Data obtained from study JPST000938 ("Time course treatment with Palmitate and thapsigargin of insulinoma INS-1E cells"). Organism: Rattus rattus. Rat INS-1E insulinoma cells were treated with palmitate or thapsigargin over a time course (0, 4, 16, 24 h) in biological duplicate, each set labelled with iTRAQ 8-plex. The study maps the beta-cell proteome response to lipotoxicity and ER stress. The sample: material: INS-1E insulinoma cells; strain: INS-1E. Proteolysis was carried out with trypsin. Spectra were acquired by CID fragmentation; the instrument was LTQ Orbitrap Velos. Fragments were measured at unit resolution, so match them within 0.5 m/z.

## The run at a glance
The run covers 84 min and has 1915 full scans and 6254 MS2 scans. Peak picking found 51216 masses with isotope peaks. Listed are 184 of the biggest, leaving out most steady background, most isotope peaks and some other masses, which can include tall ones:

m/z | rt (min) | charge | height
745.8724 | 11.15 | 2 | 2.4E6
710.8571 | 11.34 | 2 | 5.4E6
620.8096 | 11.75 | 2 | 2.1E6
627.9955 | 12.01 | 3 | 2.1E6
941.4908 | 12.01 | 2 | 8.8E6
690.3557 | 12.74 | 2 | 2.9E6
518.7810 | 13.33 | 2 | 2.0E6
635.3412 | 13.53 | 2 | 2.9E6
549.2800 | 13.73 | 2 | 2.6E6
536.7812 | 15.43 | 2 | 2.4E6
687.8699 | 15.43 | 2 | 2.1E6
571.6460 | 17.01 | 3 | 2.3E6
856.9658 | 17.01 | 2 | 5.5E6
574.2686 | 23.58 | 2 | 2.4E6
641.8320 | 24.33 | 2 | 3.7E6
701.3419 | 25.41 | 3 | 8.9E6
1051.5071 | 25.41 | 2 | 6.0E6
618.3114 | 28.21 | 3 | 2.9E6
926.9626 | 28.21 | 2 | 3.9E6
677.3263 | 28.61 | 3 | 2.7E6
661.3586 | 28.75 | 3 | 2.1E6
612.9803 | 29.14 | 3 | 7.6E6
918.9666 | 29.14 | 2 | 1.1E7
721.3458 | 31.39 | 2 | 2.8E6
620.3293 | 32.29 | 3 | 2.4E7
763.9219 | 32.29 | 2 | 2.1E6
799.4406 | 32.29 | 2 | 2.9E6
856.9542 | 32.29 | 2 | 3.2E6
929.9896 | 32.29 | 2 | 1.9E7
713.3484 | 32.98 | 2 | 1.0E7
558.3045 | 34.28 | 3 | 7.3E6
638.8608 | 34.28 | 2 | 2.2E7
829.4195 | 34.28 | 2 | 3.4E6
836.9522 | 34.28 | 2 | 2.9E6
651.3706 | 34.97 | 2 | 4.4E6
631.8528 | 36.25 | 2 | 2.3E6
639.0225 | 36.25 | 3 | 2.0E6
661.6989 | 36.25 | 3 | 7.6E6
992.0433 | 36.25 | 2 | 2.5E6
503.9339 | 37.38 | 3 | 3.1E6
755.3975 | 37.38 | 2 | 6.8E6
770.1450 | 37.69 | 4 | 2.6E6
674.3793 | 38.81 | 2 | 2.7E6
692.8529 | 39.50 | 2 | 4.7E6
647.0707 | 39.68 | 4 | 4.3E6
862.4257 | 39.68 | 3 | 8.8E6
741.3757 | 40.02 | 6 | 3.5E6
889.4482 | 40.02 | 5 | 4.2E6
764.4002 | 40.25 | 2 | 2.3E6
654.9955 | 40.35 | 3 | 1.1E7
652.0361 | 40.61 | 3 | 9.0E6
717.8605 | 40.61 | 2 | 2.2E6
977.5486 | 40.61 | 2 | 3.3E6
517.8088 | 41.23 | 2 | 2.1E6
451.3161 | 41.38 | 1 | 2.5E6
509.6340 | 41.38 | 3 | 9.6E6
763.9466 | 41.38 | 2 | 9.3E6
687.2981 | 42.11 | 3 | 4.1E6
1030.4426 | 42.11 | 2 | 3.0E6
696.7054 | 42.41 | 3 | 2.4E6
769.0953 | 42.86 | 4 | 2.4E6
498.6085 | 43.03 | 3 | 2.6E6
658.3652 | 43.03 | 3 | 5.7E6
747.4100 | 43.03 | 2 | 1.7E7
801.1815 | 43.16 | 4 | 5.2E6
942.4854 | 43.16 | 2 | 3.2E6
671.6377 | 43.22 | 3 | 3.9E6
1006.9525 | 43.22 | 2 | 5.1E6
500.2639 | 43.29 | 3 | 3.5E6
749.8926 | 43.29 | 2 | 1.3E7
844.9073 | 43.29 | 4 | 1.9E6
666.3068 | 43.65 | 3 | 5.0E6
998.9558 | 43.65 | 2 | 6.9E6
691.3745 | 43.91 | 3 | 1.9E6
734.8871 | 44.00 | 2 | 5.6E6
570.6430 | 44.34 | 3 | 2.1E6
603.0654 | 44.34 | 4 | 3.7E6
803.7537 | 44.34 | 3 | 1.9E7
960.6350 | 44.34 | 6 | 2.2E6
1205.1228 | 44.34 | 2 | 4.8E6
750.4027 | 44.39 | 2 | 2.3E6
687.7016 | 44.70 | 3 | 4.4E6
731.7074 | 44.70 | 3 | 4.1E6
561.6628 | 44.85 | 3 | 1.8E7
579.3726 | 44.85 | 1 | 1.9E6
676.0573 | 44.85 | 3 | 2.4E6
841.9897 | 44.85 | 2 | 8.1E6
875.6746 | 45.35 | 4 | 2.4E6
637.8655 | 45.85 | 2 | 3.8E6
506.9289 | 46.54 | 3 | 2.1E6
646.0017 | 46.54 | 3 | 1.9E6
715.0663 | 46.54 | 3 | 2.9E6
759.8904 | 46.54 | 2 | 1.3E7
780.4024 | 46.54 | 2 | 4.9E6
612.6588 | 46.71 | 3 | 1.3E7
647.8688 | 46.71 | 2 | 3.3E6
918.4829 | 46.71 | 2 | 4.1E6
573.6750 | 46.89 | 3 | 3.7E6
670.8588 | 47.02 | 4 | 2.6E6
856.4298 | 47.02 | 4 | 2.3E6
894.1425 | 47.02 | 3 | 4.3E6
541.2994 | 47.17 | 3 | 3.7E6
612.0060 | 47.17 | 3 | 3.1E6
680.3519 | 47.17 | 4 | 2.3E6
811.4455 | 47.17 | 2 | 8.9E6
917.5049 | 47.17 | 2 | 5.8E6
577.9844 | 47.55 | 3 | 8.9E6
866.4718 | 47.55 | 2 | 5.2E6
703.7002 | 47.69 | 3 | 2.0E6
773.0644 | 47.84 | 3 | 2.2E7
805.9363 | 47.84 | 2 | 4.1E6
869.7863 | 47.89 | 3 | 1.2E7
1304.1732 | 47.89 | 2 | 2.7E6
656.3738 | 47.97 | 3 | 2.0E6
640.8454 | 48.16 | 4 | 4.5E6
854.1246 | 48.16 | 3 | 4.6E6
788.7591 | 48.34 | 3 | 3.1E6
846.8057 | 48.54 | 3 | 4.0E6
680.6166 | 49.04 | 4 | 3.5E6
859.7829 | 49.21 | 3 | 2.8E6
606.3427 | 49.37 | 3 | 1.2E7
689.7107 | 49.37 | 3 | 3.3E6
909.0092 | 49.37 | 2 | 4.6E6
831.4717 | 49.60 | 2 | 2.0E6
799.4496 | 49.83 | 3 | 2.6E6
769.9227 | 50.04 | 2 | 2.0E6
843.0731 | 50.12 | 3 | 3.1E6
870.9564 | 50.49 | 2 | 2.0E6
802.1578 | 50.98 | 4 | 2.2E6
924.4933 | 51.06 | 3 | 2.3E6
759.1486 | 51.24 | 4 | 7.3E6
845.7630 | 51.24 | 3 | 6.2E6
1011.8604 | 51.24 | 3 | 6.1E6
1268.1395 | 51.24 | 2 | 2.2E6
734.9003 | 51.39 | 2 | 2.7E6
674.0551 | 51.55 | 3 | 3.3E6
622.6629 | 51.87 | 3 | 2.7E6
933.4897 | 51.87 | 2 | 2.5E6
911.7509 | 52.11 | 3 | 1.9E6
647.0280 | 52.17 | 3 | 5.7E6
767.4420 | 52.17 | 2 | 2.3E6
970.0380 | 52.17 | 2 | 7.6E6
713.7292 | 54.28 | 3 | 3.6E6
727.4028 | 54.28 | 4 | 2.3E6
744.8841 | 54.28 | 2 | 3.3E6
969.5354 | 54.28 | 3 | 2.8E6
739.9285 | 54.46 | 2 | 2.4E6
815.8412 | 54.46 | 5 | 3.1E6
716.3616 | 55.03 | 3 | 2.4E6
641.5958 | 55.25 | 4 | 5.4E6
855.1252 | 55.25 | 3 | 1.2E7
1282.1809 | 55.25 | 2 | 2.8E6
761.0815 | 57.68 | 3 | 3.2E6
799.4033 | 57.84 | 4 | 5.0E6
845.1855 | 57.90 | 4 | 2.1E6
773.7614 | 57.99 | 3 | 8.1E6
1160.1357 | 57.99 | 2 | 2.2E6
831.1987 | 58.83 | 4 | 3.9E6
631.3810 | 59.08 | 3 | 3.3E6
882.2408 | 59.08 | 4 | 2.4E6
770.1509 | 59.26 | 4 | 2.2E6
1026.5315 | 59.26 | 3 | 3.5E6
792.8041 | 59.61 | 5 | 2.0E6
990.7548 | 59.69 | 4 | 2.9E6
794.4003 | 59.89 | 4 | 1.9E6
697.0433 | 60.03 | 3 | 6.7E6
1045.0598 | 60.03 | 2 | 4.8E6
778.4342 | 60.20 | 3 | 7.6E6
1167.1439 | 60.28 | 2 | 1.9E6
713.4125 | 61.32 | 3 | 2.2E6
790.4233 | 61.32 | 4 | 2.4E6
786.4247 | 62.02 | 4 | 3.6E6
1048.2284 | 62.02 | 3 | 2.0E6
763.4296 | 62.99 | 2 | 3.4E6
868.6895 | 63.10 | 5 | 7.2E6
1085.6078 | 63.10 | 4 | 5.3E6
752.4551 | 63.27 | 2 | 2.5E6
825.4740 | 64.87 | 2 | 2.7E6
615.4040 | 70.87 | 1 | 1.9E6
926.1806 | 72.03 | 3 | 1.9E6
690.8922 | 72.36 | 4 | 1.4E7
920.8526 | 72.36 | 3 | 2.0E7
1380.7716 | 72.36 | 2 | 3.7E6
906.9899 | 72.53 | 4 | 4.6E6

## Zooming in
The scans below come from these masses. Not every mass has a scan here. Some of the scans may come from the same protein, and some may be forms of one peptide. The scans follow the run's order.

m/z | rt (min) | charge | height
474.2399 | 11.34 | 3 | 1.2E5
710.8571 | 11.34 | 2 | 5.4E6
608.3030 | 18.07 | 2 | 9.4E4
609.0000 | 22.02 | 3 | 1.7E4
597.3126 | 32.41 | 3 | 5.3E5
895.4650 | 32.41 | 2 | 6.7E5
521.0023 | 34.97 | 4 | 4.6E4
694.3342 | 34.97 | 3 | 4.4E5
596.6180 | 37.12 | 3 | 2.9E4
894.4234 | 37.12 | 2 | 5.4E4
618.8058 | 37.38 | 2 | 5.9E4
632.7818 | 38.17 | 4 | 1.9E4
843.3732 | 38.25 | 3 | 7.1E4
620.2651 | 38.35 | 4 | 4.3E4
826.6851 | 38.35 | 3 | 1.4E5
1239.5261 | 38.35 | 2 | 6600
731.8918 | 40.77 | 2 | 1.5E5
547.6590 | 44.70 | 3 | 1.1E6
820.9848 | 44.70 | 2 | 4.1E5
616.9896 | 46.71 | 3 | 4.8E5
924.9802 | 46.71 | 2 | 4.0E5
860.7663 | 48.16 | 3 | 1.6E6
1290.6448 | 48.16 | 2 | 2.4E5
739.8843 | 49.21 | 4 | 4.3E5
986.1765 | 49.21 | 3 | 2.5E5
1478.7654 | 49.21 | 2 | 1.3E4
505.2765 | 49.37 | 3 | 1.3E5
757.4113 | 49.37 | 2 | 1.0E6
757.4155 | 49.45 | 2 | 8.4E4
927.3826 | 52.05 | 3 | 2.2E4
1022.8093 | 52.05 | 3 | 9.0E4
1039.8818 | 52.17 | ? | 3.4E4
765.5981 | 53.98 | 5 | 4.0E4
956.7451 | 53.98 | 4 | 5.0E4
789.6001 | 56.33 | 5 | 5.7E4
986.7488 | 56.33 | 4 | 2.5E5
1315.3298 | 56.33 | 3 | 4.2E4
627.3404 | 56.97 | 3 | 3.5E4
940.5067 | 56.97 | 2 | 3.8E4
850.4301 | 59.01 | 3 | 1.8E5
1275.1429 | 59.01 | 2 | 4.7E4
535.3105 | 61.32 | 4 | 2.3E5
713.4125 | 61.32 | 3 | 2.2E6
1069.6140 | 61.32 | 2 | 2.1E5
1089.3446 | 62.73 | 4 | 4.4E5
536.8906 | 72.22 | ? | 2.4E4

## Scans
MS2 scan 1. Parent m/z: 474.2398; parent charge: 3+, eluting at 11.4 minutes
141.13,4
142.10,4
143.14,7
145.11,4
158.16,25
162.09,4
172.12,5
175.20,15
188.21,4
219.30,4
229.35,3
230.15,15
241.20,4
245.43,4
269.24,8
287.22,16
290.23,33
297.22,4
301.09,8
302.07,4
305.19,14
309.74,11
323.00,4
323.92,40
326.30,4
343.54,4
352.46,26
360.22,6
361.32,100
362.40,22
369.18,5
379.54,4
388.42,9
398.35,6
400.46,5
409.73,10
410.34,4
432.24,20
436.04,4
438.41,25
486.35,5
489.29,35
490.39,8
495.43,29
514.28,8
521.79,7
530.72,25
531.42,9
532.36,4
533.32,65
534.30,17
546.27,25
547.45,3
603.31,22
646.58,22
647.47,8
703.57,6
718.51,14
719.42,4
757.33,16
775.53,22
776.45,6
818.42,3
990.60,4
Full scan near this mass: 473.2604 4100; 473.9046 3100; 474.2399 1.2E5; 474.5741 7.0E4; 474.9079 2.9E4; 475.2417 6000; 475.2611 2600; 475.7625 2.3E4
Sequence: [iTRAQ8plex]-GGNIGDGGGAADR, almost certain, 99%
Peak identities:
175.20  y1
290.23  y2
361.32  y3
432.24  y4
489.29  y5
546.27  y6
603.31  y7
718.51  y8
775.53  y9
388.42  y9++
533.32  b3
646.58  b4
323.92  b4++
703.57  b5
352.46  b5++
818.42  b6
409.73  b6++
438.41  b7++
495.43  b9++
158.16  y1-NH3
530.72  y12++ or b10++
490.39  y5 isotope
534.30  b3 isotope
547.45  y6 isotope
647.47  b4 isotope
719.42  y8 isotope
776.45  y9 isotope

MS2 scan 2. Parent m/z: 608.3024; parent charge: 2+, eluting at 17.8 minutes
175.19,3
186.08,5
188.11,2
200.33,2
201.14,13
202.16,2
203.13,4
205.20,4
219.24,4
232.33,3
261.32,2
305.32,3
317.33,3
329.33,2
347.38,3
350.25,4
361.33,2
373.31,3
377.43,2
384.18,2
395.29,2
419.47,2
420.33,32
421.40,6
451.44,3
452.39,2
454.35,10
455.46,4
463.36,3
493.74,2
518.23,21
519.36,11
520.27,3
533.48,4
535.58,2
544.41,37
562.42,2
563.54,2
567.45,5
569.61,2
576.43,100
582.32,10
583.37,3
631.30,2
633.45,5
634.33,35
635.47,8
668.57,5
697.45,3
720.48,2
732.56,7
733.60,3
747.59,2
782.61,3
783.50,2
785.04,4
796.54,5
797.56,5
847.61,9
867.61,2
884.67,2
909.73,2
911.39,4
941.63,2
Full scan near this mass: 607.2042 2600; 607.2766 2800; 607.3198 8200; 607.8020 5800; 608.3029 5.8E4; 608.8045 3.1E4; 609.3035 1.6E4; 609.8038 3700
Sequence: [iTRAQ8plex]-DVDIM[Oxidation]M[Oxidation]R, about even, 60%
Peak identities:
175.19  y1
582.32  y4
420.33  b1
519.36  b2
634.33  b3
747.59  b4
421.40  b1 isotope
520.27  b2 isotope
583.37  y4 isotope
635.47  b3 isotope

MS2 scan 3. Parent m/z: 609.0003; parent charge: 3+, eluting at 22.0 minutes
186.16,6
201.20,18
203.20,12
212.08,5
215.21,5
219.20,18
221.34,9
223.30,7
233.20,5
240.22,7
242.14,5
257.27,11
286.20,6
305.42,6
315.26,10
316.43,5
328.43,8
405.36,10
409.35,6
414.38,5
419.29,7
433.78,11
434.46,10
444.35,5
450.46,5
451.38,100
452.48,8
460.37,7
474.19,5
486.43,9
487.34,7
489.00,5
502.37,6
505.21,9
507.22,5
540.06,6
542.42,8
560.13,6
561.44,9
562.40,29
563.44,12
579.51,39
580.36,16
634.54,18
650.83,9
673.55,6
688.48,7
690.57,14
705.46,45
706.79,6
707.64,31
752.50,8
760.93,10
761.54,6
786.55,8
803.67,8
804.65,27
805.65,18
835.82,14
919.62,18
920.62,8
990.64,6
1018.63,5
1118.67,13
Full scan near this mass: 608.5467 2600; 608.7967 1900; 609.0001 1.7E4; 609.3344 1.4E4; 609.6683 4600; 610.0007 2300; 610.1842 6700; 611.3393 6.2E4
Sequence: [iTRAQ8plex]-EEAAVDAQQQK[iTRAQ8plex], almost certain, 99%
Peak identities:
451.38  y1
579.51  y2
707.64  y3
835.82  y4
634.54  b3
705.46  b4
804.65  b5
919.62  b6
460.37  b6++
990.64  b7
1118.67  b8
560.13  b8++
562.40  y2-NH3
690.57  y3-NH3
786.55  b5-H2O
434.46  b1 or y1-NH3
452.48  y1 isotope
580.36  y2 isotope
805.65  b5 isotope
920.62  b6 isotope

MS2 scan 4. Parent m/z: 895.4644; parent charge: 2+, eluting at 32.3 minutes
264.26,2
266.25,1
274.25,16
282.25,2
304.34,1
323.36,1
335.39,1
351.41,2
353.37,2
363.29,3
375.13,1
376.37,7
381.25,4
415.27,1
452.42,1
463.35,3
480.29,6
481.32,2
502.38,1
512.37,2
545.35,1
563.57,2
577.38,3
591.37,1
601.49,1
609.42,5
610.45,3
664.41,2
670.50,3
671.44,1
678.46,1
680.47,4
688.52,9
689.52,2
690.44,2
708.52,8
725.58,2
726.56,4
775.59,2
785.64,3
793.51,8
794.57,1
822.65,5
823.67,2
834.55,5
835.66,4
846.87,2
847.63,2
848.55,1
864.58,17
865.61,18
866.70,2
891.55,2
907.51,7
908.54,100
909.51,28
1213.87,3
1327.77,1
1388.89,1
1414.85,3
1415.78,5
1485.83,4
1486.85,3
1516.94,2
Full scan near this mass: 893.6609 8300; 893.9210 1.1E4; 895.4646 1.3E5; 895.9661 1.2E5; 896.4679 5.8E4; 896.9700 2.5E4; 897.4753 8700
Sequence: [iTRAQ8plex]-ASNSEDPPSVVEVR, almost certain, 99%
Peak identities:
274.25  y2
502.38  y4
601.49  y5
688.52  y6
785.64  y7
1414.85  y13
376.37  b1
463.35  b2
577.38  b3
793.51  b5
908.54  b6
1516.94  b12
670.50  y6-H2O
864.58  y8-H2O
865.61  y8-NH3
891.55  b6-NH3
689.52  y6 isotope
794.57  b5 isotope
866.70  y8-NH3 isotope
909.51  b6 isotope

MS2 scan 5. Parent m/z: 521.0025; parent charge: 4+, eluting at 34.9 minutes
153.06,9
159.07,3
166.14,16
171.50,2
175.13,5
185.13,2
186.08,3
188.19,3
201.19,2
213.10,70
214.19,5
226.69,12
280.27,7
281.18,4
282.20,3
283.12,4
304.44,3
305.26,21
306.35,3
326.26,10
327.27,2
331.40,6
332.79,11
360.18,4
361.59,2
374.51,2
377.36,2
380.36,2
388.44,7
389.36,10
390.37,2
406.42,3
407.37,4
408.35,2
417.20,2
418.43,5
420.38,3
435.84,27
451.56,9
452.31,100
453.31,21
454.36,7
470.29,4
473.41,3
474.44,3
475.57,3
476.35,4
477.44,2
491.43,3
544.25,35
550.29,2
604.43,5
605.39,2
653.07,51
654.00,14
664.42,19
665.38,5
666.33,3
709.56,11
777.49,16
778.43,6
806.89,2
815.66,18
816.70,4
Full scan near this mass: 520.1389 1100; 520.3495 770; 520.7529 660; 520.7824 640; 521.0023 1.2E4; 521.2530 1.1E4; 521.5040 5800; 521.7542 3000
Sequence: [iTRAQ8plex]-M[Oxidation]PDLPGAEDEPYDRR, almost certain, 99%
Peak identities:
175.13  y1
331.40  y2
166.14  y2++
305.26  y4++
604.43  y10++
653.07  y11++
435.84  y11+++
709.56  y12++
815.66  y14++
544.25  y14+++
452.31  b1
226.69  b1++
664.42  b3
332.79  b3++
777.49  b4
389.36  b4++
453.31  b1 isotope
665.38  b3 isotope
778.43  b4 isotope

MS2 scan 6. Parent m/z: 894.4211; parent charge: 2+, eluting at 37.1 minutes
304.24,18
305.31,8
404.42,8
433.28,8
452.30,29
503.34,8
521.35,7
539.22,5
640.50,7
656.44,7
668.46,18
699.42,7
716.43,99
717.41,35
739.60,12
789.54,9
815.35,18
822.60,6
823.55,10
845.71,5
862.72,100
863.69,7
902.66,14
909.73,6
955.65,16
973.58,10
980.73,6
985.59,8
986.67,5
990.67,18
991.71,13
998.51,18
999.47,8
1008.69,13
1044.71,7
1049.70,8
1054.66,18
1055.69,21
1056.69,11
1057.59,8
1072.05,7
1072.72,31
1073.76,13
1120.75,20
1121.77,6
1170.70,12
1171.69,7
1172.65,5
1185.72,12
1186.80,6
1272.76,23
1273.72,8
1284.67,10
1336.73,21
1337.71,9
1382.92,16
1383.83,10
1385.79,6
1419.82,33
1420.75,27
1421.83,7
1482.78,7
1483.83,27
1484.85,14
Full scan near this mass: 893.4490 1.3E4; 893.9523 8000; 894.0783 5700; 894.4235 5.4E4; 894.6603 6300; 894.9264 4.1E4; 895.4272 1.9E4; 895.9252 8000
Sequence: [iTRAQ8plex]-FSEAM[Oxidation]SVPGEEER, almost certain, 99%
Peak identities:
304.24  y2
433.28  y3
716.43  y6
815.35  y7
902.66  y8
1049.70  y9
1120.75  y10
1336.73  y12
452.30  b1
668.46  b3
739.60  b4
973.58  b6
1072.72  b7
699.42  y6-NH3
521.35  b2-H2O
955.65  b6-H2O
1054.66  b7-H2O
640.50  a3
1044.71  a7
717.41  y6 isotope
1073.76  b7 isotope
1121.77  y10 isotope

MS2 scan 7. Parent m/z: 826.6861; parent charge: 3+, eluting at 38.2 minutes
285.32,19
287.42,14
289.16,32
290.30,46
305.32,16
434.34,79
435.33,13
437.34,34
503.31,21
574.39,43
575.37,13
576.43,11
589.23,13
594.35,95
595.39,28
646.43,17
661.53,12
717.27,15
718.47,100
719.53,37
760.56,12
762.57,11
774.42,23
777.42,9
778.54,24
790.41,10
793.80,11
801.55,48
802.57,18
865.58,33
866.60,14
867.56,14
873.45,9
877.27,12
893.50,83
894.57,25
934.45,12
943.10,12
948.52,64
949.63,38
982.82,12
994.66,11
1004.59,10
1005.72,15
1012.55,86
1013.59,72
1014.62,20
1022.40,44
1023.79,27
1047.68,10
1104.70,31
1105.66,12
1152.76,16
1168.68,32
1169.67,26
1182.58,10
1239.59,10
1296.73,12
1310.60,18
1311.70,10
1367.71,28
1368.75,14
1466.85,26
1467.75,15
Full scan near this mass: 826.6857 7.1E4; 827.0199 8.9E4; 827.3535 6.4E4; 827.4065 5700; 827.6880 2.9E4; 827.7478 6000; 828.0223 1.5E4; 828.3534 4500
Sequence: [iTRAQ8plex]-EC[Carbamidomethyl]PSDEC[Carbamidomethyl]GAGVFM[Oxidation]GSHFDR, almost certain, 99%
Peak identities:
290.30  y2
437.34  y3
574.39  y4
661.53  y5
718.47  y6
865.58  y7
1012.55  y8
1168.68  y10
1296.73  y12
793.80  y14++
943.10  y17++
434.34  b1
594.35  b2
778.54  b4
893.50  b5
1182.58  b7
1310.60  b9
1367.71  b10
1466.85  b11
1152.76  b18++
760.56  b4-H2O
1004.59  b6-H2O
1239.59  b8 or y11
435.33  b1 isotope
575.37  y4 isotope
595.39  b2 isotope
719.53  y6 isotope
866.60  y7 isotope
1169.67  y10 isotope
1311.70  b9 isotope
1368.75  b10 isotope
1467.75  b11 isotope

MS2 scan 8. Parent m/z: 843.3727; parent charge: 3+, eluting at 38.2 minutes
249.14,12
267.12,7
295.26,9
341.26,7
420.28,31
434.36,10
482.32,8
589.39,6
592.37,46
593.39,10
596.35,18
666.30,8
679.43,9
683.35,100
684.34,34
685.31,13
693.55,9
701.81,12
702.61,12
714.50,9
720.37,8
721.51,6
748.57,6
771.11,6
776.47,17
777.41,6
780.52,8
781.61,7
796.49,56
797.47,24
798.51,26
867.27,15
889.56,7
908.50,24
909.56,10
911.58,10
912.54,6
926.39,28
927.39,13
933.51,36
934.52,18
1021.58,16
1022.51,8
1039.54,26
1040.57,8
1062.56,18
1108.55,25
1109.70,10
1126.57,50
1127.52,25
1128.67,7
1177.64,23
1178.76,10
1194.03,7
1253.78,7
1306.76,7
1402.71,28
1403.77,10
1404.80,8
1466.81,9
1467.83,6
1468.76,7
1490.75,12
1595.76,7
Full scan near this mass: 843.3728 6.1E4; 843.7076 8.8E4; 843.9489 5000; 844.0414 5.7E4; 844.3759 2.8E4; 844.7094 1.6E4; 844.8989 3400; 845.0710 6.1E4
Sequence: [iTRAQ8plex]-DGDSC[Carbamidomethyl]SISPQDEHLSNFC[Carbamidomethyl]R, almost certain, 99%
Peak identities:
482.32  y3
596.35  y4
683.35  y5
796.49  y6
933.51  y7
1062.56  y8
589.39  y9++
1402.71  y11
701.81  y11++
420.28  b1
592.37  b3
679.43  b4
926.39  b6
1039.54  b7
1126.57  b8
1466.81  b11
1595.76  b12
798.51  b12++
867.27  b13++
666.30  y5-NH3
908.50  b6-H2O
1021.58  b7-H2O
1108.55  b8-H2O
1177.64  y9 or b18++
593.39  b3 isotope
684.34  y5 isotope
797.47  y6 isotope
909.56  b6-H2O isotope
927.39  b6 isotope
934.52  y7 isotope
1022.51  b7-H2O isotope
1040.57  b7 isotope
1109.70  b8-H2O isotope
1127.52  b8 isotope
1403.77  y11 isotope
1467.83  b11 isotope

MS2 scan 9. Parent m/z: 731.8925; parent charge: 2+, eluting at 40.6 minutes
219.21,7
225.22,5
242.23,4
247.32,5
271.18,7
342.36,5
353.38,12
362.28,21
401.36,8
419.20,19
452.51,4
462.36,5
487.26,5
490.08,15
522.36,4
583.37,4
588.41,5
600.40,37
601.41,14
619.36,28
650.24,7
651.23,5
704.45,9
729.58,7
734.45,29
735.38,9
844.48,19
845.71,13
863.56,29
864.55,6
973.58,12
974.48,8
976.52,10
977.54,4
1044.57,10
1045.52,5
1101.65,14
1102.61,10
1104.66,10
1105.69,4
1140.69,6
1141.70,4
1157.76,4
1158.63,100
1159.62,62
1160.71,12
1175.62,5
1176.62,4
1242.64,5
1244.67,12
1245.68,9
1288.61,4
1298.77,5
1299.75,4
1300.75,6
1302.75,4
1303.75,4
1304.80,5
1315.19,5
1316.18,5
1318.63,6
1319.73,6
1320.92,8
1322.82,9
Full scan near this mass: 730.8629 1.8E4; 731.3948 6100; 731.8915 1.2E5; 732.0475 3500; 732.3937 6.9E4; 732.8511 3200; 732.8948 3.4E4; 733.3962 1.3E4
Sequence: [iTRAQ8plex]-GGAEDELQALR, almost certain, 99%
Peak identities:
600.40  y5
729.58  y6
844.48  y7
973.58  y8
1044.57  y9
1101.65  y10
362.28  b1
419.20  b2
490.08  b3
619.36  b4
734.45  b5
863.56  b6
976.52  b7
1104.66  b8
1175.62  b9
1288.61  b10
271.18  y2-NH3
342.36  y3-NH3
583.37  y5-NH3
401.36  b2-H2O
1157.76  b9-H2O
1158.63  b9-NH3
462.36  a3
735.38  b5 isotope
864.55  b6 isotope
974.48  y8 isotope
977.54  b7 isotope
1045.52  y9 isotope
1102.61  y10 isotope
1105.69  b8 isotope
1159.62  b9-NH3 isotope
1176.62  b9 isotope

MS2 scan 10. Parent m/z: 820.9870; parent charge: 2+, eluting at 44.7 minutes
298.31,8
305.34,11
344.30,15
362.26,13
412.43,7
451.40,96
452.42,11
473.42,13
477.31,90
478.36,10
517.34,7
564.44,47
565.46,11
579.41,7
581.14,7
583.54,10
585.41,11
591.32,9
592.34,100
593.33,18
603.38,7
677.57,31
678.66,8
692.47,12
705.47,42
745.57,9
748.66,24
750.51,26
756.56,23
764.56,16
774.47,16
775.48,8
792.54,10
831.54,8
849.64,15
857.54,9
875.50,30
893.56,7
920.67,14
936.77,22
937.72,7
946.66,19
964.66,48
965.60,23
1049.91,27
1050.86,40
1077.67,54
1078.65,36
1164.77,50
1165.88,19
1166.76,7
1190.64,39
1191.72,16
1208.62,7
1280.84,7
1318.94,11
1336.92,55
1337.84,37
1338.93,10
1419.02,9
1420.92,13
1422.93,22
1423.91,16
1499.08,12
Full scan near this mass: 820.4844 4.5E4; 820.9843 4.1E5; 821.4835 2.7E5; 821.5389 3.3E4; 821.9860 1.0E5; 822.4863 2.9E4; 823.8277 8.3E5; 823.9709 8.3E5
Sequence: [iTRAQ8plex]-GDDLSTAILK[iTRAQ8plex], almost certain, 99%
Peak identities:
451.40  y1
564.44  y2
677.57  y3
748.66  y4
849.64  y5
936.77  y6
1049.91  y7
1164.77  y8
362.26  b1
477.31  b2
592.34  b3
705.47  b4
792.54  b5
893.56  b6
964.66  b7
1077.67  b8
1190.64  b9
831.54  y5-H2O
774.47  b5-H2O
875.50  b6-H2O
452.42  y1 isotope
478.36  b2 isotope
565.46  y2 isotope
593.33  b3 isotope
678.66  y3 isotope
775.48  b5-H2O isotope
937.72  y6 isotope
965.60  b7 isotope
1078.65  b8 isotope
1165.88  y8 isotope
1191.72  b9 isotope

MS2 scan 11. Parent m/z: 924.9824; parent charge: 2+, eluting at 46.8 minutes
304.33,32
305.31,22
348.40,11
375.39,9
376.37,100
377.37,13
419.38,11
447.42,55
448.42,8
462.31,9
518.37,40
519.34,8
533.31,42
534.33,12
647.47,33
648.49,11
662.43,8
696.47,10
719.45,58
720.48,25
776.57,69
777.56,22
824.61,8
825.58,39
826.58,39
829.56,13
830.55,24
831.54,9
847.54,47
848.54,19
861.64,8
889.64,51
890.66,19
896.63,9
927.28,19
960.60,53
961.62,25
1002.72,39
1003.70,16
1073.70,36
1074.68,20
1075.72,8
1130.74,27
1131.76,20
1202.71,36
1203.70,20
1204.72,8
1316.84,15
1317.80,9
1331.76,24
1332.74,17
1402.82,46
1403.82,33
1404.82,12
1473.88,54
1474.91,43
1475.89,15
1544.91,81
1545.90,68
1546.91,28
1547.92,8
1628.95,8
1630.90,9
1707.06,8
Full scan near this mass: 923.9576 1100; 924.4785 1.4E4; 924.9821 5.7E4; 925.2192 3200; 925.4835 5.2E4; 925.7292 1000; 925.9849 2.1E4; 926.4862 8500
Sequence: [iTRAQ8plex]-AAAEELLQGEASAER, almost certain, 99%
Peak identities:
304.33  y2
375.39  y3
462.31  y4
533.31  y5
662.43  y6
719.45  y7
847.54  y8
960.60  y9
1073.70  y10
1202.71  y11
1331.76  y12
1402.82  y13
1473.88  y14
376.37  b1
447.42  b2
518.37  b3
647.47  b4
776.57  b5
889.64  b6
1002.72  b7
1130.74  b8
1316.84  b10
829.56  y8-H2O
830.55  y8-NH3
348.40  a1
419.38  a2
861.64  a6
377.37  b1 isotope
448.42  b2 isotope
519.34  b3 isotope
534.33  y5 isotope
648.49  b4 isotope
720.48  y7 isotope
777.56  b5 isotope
831.54  y8-NH3 isotope
848.54  y8 isotope
890.66  b6 isotope
961.62  y9 isotope
1003.70  b7 isotope
1074.68  y10 isotope
1131.76  b8 isotope
1203.70  y11 isotope
1317.80  b10 isotope
1332.74  y12 isotope
1403.82  y13 isotope

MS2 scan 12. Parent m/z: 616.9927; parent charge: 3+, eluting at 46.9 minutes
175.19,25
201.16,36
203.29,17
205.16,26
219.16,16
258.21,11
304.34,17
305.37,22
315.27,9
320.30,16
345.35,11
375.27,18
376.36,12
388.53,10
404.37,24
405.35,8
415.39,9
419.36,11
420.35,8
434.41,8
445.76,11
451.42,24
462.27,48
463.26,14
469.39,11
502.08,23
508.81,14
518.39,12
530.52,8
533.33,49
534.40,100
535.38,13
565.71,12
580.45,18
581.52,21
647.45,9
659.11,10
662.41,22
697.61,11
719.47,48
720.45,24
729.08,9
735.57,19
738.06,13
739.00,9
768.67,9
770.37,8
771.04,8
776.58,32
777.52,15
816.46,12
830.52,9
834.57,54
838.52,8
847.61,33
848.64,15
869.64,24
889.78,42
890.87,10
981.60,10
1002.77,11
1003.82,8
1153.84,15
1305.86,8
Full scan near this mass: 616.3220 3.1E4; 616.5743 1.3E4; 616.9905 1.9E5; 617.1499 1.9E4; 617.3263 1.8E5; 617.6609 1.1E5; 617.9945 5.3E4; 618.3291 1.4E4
Same neutral mass as scan 11, at another charge and at about the same time. Recurring here: that scan's b7, y2, y3, y4, y5, y6, y7 and y8.
Sequence: [iTRAQ8plex]-AAAEELLQGEASAER, almost certain, 99%
Peak identities:
175.19  y1
304.34  y2
375.27  y3
462.27  y4
533.33  y5
662.41  y6
719.47  y7
847.61  y8
518.39  b3
647.45  b4
776.58  b5
889.78  b6
1002.77  b7
502.08  b7++
659.11  b10++
419.36  a2
463.26  y4 isotope
720.45  y7 isotope
777.52  b5 isotope
848.64  y8 isotope
890.87  b6 isotope
1003.82  b7 isotope

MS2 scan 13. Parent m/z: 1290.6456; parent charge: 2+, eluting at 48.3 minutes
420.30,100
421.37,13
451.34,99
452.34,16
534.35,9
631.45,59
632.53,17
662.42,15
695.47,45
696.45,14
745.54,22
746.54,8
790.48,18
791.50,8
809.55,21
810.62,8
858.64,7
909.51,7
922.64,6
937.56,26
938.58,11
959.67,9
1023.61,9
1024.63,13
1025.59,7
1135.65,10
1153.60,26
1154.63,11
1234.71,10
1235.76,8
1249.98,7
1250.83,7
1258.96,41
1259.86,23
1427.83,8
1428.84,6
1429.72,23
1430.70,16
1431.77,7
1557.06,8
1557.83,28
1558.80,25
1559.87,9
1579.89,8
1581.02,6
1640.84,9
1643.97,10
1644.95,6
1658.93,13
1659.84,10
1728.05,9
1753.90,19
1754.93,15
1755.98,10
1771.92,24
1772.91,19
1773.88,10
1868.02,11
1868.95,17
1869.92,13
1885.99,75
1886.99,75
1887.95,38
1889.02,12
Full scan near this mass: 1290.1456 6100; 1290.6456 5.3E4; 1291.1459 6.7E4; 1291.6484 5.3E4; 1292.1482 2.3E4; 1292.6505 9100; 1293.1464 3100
Sequence: [iTRAQ8plex]-DGGQQFSEEFQTLNPM[Oxidation]K[iTRAQ8plex], almost certain, 99%
Peak identities:
451.34  y1
695.47  y3
809.55  y4
922.64  y5
1023.61  y6
1427.83  y9
1643.97  y11
420.30  b1
534.35  b3
662.42  b4
790.48  b5
937.56  b6
1024.63  b7
1153.60  b8
1429.72  b10
1557.83  b11
1658.93  b12
1771.92  b13
1885.99  b14
1135.65  b8-H2O
1640.84  b12-H2O
1753.90  b13-H2O
1868.02  b14-H2O
1868.95  b14-NH3
909.51  a6
421.37  b1 isotope
452.34  y1 isotope
696.45  y3 isotope
810.62  y4 isotope
938.58  b6 isotope
1025.59  b7 isotope
1154.63  b8 isotope
1428.84  y9 isotope
1430.70  b10 isotope
1558.80  b11 isotope
1644.95  y11 isotope
1659.84  b12 isotope
1772.91  b13 isotope
1869.92  b14-NH3 isotope
1886.99  b14 isotope

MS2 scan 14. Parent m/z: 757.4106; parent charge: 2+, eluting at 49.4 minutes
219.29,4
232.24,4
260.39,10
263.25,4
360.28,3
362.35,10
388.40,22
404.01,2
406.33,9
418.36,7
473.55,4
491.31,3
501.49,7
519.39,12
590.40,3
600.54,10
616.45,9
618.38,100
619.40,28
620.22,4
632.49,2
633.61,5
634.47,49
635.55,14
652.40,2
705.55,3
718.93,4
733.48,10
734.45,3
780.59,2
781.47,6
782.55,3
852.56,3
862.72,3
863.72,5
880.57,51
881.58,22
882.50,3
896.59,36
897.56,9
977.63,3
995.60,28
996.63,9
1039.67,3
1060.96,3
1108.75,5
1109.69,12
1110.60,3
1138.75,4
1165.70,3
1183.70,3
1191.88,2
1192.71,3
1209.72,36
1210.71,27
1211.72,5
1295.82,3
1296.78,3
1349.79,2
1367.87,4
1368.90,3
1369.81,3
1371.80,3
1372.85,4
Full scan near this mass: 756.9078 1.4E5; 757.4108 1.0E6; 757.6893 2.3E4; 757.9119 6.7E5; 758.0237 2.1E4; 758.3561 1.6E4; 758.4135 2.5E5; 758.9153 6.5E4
Sequence: [iTRAQ8plex]-TIDFDSLSVGR, almost certain, 99%
Peak identities:
232.24  y2
418.36  y4
618.38  y6
733.48  y7
880.57  y8
995.60  y9
1108.75  y10
406.33  b1
519.39  b2
634.47  b3
781.47  b4
896.59  b5
1183.70  b8
977.63  y9-H2O
501.49  b2-H2O
616.45  b3-H2O
1165.70  b8-H2O
619.40  y6 isotope
635.55  b3 isotope
734.45  y7 isotope
782.55  b4 isotope
881.58  y8 isotope
897.56  b5 isotope
996.63  y9 isotope

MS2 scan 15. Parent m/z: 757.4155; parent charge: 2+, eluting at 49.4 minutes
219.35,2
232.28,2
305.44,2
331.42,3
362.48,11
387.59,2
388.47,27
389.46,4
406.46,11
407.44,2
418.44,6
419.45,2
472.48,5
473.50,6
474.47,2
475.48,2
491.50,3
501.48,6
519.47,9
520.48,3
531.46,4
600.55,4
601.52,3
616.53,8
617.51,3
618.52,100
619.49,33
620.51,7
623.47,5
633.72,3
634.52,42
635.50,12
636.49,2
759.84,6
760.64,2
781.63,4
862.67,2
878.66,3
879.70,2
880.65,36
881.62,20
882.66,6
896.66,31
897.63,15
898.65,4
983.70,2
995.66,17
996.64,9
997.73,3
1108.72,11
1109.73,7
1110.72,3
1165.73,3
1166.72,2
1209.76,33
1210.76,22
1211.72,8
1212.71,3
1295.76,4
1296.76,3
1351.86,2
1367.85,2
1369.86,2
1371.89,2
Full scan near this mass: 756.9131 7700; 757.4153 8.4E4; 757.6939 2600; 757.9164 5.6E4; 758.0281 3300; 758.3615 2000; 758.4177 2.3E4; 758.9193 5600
The same precursor as scan 14 and at about the same time. Shared peaks include that scan's b4, b5, y2, y4, y6, y8, y9 and y10.
Sequence: [iTRAQ8plex]-TIDFDSLSVGR, highly likely, 90%
Peak identities:
232.28  y2
331.42  y3
418.44  y4
531.46  y5
618.52  y6
880.65  y8
995.66  y9
1108.72  y10
406.46  b1
519.47  b2
634.52  b3
781.63  b4
896.66  b5
983.70  b6
600.55  y6-H2O
862.67  y8-H2O
501.48  b2-H2O
616.53  b3-H2O
878.66  b5-H2O
1165.73  b8-H2O
491.50  a2
407.44  b1 isotope
419.45  y4 isotope
520.48  b2 isotope
619.49  y6 isotope
635.50  b3 isotope
879.70  b5-H2O isotope
881.62  y8 isotope
897.63  b5 isotope
996.64  y9 isotope
1109.73  y10 isotope

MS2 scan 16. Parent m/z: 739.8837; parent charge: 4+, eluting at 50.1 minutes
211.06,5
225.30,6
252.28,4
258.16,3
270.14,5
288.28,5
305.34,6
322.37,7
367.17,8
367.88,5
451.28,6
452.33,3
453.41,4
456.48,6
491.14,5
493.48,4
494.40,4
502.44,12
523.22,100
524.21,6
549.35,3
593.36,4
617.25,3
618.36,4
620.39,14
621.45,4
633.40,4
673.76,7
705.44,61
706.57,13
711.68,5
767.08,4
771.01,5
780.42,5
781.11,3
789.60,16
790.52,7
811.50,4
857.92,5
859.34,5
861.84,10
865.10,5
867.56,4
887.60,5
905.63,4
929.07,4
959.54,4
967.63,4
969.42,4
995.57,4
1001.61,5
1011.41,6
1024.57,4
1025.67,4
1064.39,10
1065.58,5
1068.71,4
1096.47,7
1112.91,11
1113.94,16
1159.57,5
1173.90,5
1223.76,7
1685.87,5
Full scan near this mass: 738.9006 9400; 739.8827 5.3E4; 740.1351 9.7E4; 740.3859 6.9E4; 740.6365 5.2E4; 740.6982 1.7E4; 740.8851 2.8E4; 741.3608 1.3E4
Sequence: [iTRAQ8plex]-W[Dioxidation]PLPPGDSK[iTRAQ8plex]DSLSM[Oxidation]GDDTLLR, highly likely, 85%
Peak identities:
288.28  y2
502.44  y4
789.60  y7
1223.76  y11
1064.39  y17++
1112.91  y18++
523.22  b1
620.39  b2
867.56  b10++
1011.41  b13++
705.44  a3
524.21  b1 isotope
621.45  b2 isotope
790.52  y7 isotope

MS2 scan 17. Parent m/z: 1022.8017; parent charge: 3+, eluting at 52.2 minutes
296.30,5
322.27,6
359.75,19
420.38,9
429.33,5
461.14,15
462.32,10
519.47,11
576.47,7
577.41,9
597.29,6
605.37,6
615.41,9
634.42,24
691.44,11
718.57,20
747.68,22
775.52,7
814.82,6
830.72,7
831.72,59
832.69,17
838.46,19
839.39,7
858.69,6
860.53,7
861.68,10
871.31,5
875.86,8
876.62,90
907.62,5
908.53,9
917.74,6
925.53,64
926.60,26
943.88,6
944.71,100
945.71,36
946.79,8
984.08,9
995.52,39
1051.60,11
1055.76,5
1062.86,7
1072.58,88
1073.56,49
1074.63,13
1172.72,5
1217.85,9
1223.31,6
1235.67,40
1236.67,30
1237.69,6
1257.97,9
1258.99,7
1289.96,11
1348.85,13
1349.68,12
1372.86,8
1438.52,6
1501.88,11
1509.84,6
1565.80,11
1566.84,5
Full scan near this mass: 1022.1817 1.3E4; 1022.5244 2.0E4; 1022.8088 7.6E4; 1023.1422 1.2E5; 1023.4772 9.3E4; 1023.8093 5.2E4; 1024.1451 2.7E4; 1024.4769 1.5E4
Sequence: [iTRAQ8plex]-HYLILPSEDEGC[Carbamidomethyl]LYFSM[Oxidation]DDGQTR, highly likely, 90%
Peak identities:
576.47  y5
691.44  y6
838.46  y7
925.53  y8
1072.58  y9
1235.67  y10
1348.85  y11
1565.80  y13
605.37  b2
718.57  b3
359.75  b3++
831.72  b4
944.71  b5
1257.97  b8
1372.86  b9
1501.88  b10
908.53  y8-NH3
1062.86  b15-H2O++
577.41  a2
832.69  b4 isotope
839.39  y7 isotope
926.60  y8 isotope
945.71  b5 isotope
1073.56  y9 isotope
1236.67  y10 isotope
1258.99  b8 isotope
1349.68  y11 isotope
1566.84  y13 isotope

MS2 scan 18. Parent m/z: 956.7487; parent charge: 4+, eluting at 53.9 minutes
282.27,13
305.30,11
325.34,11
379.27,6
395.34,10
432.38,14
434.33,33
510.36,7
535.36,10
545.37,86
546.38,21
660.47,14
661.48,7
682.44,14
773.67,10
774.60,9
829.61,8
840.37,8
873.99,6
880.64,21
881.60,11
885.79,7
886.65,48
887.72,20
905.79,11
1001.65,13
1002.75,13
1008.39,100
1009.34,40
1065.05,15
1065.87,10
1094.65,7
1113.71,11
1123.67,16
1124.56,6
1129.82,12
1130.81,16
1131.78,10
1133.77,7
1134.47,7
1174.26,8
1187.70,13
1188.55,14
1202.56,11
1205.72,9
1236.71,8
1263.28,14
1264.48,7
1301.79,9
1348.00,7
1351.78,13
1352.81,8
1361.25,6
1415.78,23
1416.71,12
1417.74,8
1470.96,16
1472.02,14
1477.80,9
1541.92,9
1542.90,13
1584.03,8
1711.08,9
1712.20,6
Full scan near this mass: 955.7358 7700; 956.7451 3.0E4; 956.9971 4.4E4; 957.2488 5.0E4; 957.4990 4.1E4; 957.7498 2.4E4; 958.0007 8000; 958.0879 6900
Sequence: [iTRAQ8plex]-ETFM[Oxidation]DNEIDGSHLPNLQK[iTRAQ8plex]EDLIDLGVTR, almost certain, 99%
Peak identities:
432.38  y4
545.37  y5
660.47  y6
773.67  y7
886.65  y8
1001.65  y9
1130.81  y10
1008.39  y15++
1065.05  y16++
434.33  b1
535.36  b2
682.44  b3
829.61  b4
1187.70  b7
1415.78  b9
905.79  b13++
1348.00  b18++
1113.71  y10-NH3
546.38  y5 isotope
661.48  y6 isotope
887.72  y8 isotope
1416.71  b9 isotope

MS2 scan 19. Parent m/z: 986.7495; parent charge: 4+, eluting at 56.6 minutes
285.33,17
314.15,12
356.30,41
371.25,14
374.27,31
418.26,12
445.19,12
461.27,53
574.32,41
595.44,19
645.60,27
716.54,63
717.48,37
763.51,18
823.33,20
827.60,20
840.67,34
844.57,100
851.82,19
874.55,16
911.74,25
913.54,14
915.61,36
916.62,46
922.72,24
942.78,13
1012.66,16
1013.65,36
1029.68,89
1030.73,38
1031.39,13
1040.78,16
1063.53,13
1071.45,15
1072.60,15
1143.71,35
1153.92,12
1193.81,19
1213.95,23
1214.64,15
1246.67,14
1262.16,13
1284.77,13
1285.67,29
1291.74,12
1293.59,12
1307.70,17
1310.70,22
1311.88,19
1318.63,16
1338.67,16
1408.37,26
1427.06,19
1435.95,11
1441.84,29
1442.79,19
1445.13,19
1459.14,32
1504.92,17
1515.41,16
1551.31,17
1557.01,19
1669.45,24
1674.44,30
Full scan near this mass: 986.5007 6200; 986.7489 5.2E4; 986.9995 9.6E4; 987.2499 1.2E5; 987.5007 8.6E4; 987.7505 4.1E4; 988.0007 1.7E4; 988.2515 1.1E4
Sequence: [iTRAQ8plex]-IYC[Carbamidomethyl]VAC[Carbamidomethyl]QELDSDVDK[iTRAQ8plex]DNPALNAQAALSQAR, almost certain, 99%
Peak identities:
374.27  y3
461.27  y4
574.32  y5
645.60  y6
716.54  y7
844.57  y8
915.61  y9
1029.68  y10
1213.95  y12
418.26  b1
840.67  b4
911.74  b5
1071.45  b6
1441.84  b9
1557.01  b10
1515.41  b21++
356.30  y3-H2O
827.60  y8-NH3
1012.66  y10-NH3
1310.70  y13 or b8-H2O
717.48  y7 isotope
1030.73  y10 isotope
1442.79  b9 isotope

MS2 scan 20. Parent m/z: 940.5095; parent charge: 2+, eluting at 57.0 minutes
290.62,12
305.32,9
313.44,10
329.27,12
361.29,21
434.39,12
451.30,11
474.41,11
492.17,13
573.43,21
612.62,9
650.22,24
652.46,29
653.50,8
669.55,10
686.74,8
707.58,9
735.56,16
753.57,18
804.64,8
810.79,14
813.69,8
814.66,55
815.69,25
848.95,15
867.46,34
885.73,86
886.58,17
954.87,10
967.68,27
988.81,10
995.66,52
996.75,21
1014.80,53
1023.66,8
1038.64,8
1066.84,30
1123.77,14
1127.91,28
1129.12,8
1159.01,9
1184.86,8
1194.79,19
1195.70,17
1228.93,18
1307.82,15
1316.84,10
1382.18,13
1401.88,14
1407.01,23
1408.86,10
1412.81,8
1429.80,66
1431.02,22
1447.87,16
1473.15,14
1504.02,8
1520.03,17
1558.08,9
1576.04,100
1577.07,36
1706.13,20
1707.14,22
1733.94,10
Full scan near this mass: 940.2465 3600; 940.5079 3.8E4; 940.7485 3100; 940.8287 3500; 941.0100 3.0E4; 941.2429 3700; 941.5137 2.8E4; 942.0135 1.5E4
Sequence: [iTRAQ8plex]-EW[Dioxidation]TLEAGALVLADR, highly likely, 90%
Peak identities:
361.29  y3
474.41  y4
573.43  y5
686.74  y6
814.66  y8
885.73  y9
1014.80  y10
1127.91  y11
1228.93  y12
434.39  b1
652.46  b2
753.57  b3
995.66  b5
1066.84  b6
1123.77  b7
1194.79  b8
1307.82  b9
1407.01  b10
1520.03  b11
1706.13  b13
669.55  y6-NH3
735.56  b3-H2O
967.68  a5
1038.64  a6
653.50  b2 isotope
815.69  y8 isotope
886.58  y9 isotope
1195.70  b8 isotope
1707.14  b13 isotope

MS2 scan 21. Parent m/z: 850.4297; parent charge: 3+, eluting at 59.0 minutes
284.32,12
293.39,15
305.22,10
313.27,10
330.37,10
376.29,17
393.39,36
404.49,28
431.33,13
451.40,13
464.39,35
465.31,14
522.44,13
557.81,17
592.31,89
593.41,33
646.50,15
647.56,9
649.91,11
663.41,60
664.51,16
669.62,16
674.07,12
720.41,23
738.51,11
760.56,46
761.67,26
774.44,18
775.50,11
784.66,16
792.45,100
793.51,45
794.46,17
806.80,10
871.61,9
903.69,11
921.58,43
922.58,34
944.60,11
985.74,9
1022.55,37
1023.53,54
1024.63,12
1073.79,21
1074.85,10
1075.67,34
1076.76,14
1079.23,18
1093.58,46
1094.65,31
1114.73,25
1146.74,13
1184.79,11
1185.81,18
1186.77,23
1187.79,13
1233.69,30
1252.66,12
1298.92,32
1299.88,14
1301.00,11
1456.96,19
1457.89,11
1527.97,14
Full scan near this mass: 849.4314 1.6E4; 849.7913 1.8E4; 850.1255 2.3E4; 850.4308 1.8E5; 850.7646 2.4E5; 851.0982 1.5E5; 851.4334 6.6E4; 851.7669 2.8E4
Sequence: [iTRAQ8plex]-VIENPQEALSAATEEAQAW[Dioxidation]R, highly likely, 90%
Peak identities:
393.39  y2
464.39  y3
592.31  y4
663.41  y5
792.45  y6
921.58  y7
1022.55  y8
1093.58  y9
1073.79  y19++
404.49  b1
646.50  b3
760.56  b4
985.74  b6
1114.73  b7
1185.81  b8
1298.92  b9
1456.96  b11
1527.97  b12
1079.23  b18++
376.29  y2-NH3
674.07  y12-H2O++
465.31  y3 isotope
593.41  y4 isotope
664.51  y5 isotope
761.67  b4 isotope
793.51  y6 isotope
1094.65  y9 isotope
1299.88  b9 isotope
1457.89  b11 isotope

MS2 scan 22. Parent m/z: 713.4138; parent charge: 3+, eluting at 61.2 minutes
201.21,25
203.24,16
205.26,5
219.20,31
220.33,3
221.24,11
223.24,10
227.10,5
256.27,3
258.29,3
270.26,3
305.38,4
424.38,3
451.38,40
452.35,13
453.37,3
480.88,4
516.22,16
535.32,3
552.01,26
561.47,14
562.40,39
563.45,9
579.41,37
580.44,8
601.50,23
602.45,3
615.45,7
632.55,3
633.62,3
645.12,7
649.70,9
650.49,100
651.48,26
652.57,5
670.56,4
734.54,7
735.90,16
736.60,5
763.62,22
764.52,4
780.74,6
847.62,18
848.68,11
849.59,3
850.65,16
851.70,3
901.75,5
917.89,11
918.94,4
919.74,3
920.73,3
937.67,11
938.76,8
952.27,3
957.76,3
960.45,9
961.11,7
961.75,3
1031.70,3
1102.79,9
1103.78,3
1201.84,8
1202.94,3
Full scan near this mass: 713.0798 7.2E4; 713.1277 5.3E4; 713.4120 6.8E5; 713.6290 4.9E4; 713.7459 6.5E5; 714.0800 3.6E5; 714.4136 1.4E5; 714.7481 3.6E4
Sequence: [iTRAQ8plex]-DDGAAILAAVSSIAQK[iTRAQ8plex], almost certain, 99%
Peak identities:
451.38  y1
579.41  y2
650.49  y3
763.62  y4
850.65  y5
937.67  y6
535.32  b2
734.54  b5
847.62  b6
1031.70  b8
516.22  b8++
1102.79  b9
552.01  b9++
1201.84  b10
601.50  b10++
645.12  b11++
780.74  b14++
561.47  y2-H2O
562.40  y2-NH3
632.55  y3-H2O
735.90  b13-H2O++
452.35  y1 isotope
563.45  y2-NH3 isotope
580.44  y2 isotope
651.48  y3 isotope
764.52  y4 isotope
848.68  b6 isotope
851.70  y5 isotope
938.76  y6 isotope
1103.78  b9 isotope
1202.94  b10 isotope

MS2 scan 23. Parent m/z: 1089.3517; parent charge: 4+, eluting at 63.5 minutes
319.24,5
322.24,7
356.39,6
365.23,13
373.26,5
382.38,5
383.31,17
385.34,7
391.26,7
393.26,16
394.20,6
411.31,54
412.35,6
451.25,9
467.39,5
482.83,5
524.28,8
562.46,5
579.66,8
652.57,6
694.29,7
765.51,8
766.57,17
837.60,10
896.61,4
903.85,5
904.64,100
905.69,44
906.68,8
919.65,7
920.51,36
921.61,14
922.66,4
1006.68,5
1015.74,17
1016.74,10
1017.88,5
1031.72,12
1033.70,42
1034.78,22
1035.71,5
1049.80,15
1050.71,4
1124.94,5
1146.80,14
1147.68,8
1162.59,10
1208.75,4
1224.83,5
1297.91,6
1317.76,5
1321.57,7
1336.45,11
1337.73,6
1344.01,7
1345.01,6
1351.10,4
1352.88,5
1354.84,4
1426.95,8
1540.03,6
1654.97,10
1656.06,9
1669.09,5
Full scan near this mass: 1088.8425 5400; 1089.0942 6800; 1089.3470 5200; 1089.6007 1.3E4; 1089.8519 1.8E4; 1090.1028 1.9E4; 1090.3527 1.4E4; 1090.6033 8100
Sequence: unassigned

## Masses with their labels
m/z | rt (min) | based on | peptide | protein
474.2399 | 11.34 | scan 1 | [iTRAQ8plex]-GGNIGDGGGAADR | Vcp
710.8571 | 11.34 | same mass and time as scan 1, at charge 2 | [iTRAQ8plex]-GGNIGDGGGAADR | Vcp
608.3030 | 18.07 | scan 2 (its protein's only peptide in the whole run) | [iTRAQ8plex]-DVDIM[Oxidation]M[Oxidation]R (uncertain) | Riok1, if the peptide is right (rests on one peptide)
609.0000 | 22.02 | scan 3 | [iTRAQ8plex]-EEAAVDAQQQK[iTRAQ8plex] | Plec
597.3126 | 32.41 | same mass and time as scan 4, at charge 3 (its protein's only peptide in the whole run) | [iTRAQ8plex]-ASNSEDPPSVVEVR | Dpp7 (rests on one peptide)
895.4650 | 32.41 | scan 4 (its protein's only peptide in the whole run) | [iTRAQ8plex]-ASNSEDPPSVVEVR | Dpp7 (rests on one peptide)
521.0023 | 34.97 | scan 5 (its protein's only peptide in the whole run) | [iTRAQ8plex]-M[Oxidation]PDLPGAEDEPYDRR | Kyat1 (rests on one peptide)
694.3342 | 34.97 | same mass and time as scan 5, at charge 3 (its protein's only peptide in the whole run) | [iTRAQ8plex]-M[Oxidation]PDLPGAEDEPYDRR | Kyat1 (rests on one peptide)
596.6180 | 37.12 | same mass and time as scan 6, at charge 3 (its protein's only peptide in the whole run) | [iTRAQ8plex]-FSEAM[Oxidation]SVPGEEER | Arhgap33 (rests on one peptide)
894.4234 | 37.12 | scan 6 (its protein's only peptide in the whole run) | [iTRAQ8plex]-FSEAM[Oxidation]SVPGEEER | Arhgap33 (rests on one peptide)
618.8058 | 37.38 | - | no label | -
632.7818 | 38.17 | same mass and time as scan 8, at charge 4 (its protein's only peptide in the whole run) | [iTRAQ8plex]-DGDSC[Carbamidomethyl]SISPQDEHLSNFC[Carbamidomethyl]R | Myo5b (rests on one peptide)
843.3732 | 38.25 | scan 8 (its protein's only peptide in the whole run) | [iTRAQ8plex]-DGDSC[Carbamidomethyl]SISPQDEHLSNFC[Carbamidomethyl]R | Myo5b (rests on one peptide)
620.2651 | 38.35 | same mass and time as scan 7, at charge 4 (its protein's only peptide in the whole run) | [iTRAQ8plex]-EC[Carbamidomethyl]PSDEC[Carbamidomethyl]GAGVFM[Oxidation]GSHFDR | Rps27a (rests on one peptide)
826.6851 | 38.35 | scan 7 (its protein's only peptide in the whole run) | [iTRAQ8plex]-EC[Carbamidomethyl]PSDEC[Carbamidomethyl]GAGVFM[Oxidation]GSHFDR | Rps27a (rests on one peptide)
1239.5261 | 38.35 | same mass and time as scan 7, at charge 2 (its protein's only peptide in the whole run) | [iTRAQ8plex]-EC[Carbamidomethyl]PSDEC[Carbamidomethyl]GAGVFM[Oxidation]GSHFDR | Rps27a (rests on one peptide)
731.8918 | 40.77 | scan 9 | [iTRAQ8plex]-GGAEDELQALR | Plec
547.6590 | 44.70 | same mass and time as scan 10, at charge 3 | [iTRAQ8plex]-GDDLSTAILK[iTRAQ8plex] | Vcp
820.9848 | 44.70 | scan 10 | [iTRAQ8plex]-GDDLSTAILK[iTRAQ8plex] | Vcp
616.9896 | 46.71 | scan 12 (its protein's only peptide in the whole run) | [iTRAQ8plex]-AAAEELLQGEASAER | Tbcc (rests on one peptide)
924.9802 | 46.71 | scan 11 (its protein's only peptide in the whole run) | [iTRAQ8plex]-AAAEELLQGEASAER | Tbcc (rests on one peptide)
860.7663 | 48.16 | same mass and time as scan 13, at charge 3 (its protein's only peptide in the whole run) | [iTRAQ8plex]-DGGQQFSEEFQTLNPM[Oxidation]K[iTRAQ8plex] | Gstz1 (rests on one peptide)
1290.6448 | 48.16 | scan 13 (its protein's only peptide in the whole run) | [iTRAQ8plex]-DGGQQFSEEFQTLNPM[Oxidation]K[iTRAQ8plex] | Gstz1 (rests on one peptide)
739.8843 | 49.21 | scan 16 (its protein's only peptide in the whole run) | [iTRAQ8plex]-W[Dioxidation]PLPPGDSK[iTRAQ8plex]DSLSM[Oxidation]GDDTLLR | Ptprn2 (rests on one peptide)
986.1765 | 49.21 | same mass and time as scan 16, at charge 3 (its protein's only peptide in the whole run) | [iTRAQ8plex]-W[Dioxidation]PLPPGDSK[iTRAQ8plex]DSLSM[Oxidation]GDDTLLR | Ptprn2 (rests on one peptide)
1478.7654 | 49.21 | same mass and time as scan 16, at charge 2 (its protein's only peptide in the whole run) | [iTRAQ8plex]-W[Dioxidation]PLPPGDSK[iTRAQ8plex]DSLSM[Oxidation]GDDTLLR | Ptprn2 (rests on one peptide)
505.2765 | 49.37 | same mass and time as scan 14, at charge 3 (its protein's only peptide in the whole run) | [iTRAQ8plex]-TIDFDSLSVGR | Dpysl2 (rests on one peptide)
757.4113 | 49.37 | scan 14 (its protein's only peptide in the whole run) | [iTRAQ8plex]-TIDFDSLSVGR | Dpysl2 (rests on one peptide)
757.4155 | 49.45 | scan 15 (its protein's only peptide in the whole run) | [iTRAQ8plex]-TIDFDSLSVGR | Dpysl2 (rests on one peptide)
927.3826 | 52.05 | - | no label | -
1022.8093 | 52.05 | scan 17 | [iTRAQ8plex]-HYLILPSEDEGC[Carbamidomethyl]LYFSM[Oxidation]DDGQTR | Grb7
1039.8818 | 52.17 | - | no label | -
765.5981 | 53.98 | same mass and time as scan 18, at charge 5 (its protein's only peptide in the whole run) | [iTRAQ8plex]-ETFM[Oxidation]DNEIDGSHLPNLQK[iTRAQ8plex]EDLIDLGVTR | Shank2 (rests on one peptide)
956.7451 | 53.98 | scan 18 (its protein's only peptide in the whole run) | [iTRAQ8plex]-ETFM[Oxidation]DNEIDGSHLPNLQK[iTRAQ8plex]EDLIDLGVTR | Shank2 (rests on one peptide)
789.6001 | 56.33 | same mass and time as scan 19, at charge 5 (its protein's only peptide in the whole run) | [iTRAQ8plex]-IYC[Carbamidomethyl]VAC[Carbamidomethyl]QELDSDVDK[iTRAQ8plex]DNPALNAQAALSQAR | Znrd2 (rests on one peptide)
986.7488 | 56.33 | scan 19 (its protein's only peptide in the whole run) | [iTRAQ8plex]-IYC[Carbamidomethyl]VAC[Carbamidomethyl]QELDSDVDK[iTRAQ8plex]DNPALNAQAALSQAR | Znrd2 (rests on one peptide)
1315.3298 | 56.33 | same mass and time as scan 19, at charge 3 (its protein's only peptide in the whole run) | [iTRAQ8plex]-IYC[Carbamidomethyl]VAC[Carbamidomethyl]QELDSDVDK[iTRAQ8plex]DNPALNAQAALSQAR | Znrd2 (rests on one peptide)
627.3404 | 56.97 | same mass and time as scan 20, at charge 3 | [iTRAQ8plex]-EW[Dioxidation]TLEAGALVLADR | Mcm2
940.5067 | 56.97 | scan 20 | [iTRAQ8plex]-EW[Dioxidation]TLEAGALVLADR | Mcm2
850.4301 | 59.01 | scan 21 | [iTRAQ8plex]-VIENPQEALSAATEEAQAW[Dioxidation]R | Grb7
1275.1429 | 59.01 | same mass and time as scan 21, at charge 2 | [iTRAQ8plex]-VIENPQEALSAATEEAQAW[Dioxidation]R | Grb7
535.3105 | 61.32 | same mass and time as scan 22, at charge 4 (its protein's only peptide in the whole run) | [iTRAQ8plex]-DDGAAILAAVSSIAQK[iTRAQ8plex] | Ndufs1 (rests on one peptide)
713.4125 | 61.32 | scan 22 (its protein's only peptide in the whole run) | [iTRAQ8plex]-DDGAAILAAVSSIAQK[iTRAQ8plex] | Ndufs1 (rests on one peptide)
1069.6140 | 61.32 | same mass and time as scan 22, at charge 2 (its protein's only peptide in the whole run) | [iTRAQ8plex]-DDGAAILAAVSSIAQK[iTRAQ8plex] | Ndufs1 (rests on one peptide)
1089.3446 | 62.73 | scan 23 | no label | -
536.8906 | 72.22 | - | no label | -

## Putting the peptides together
- Scans 1 and 10: 2 peptides of Transitional endoplasmic reticulum ATPase (Vcp, P46462, Rattus norvegicus). These scans cover residues 9-18 and 587-599 of its 806 residues.
- Scans 3 and 9: 2 peptides of Plectin (Plec, P30427, Rattus norvegicus). These scans cover residues 1545-1555 and 1609-1619 of its 4687 residues.
- Scans 17 and 21: 2 peptides of Growth factor receptor-bound protein 7 (Grb7, Q9QZC5, Rattus norvegicus). These scans cover residues 387-406 and 482-504 of its 535 residues.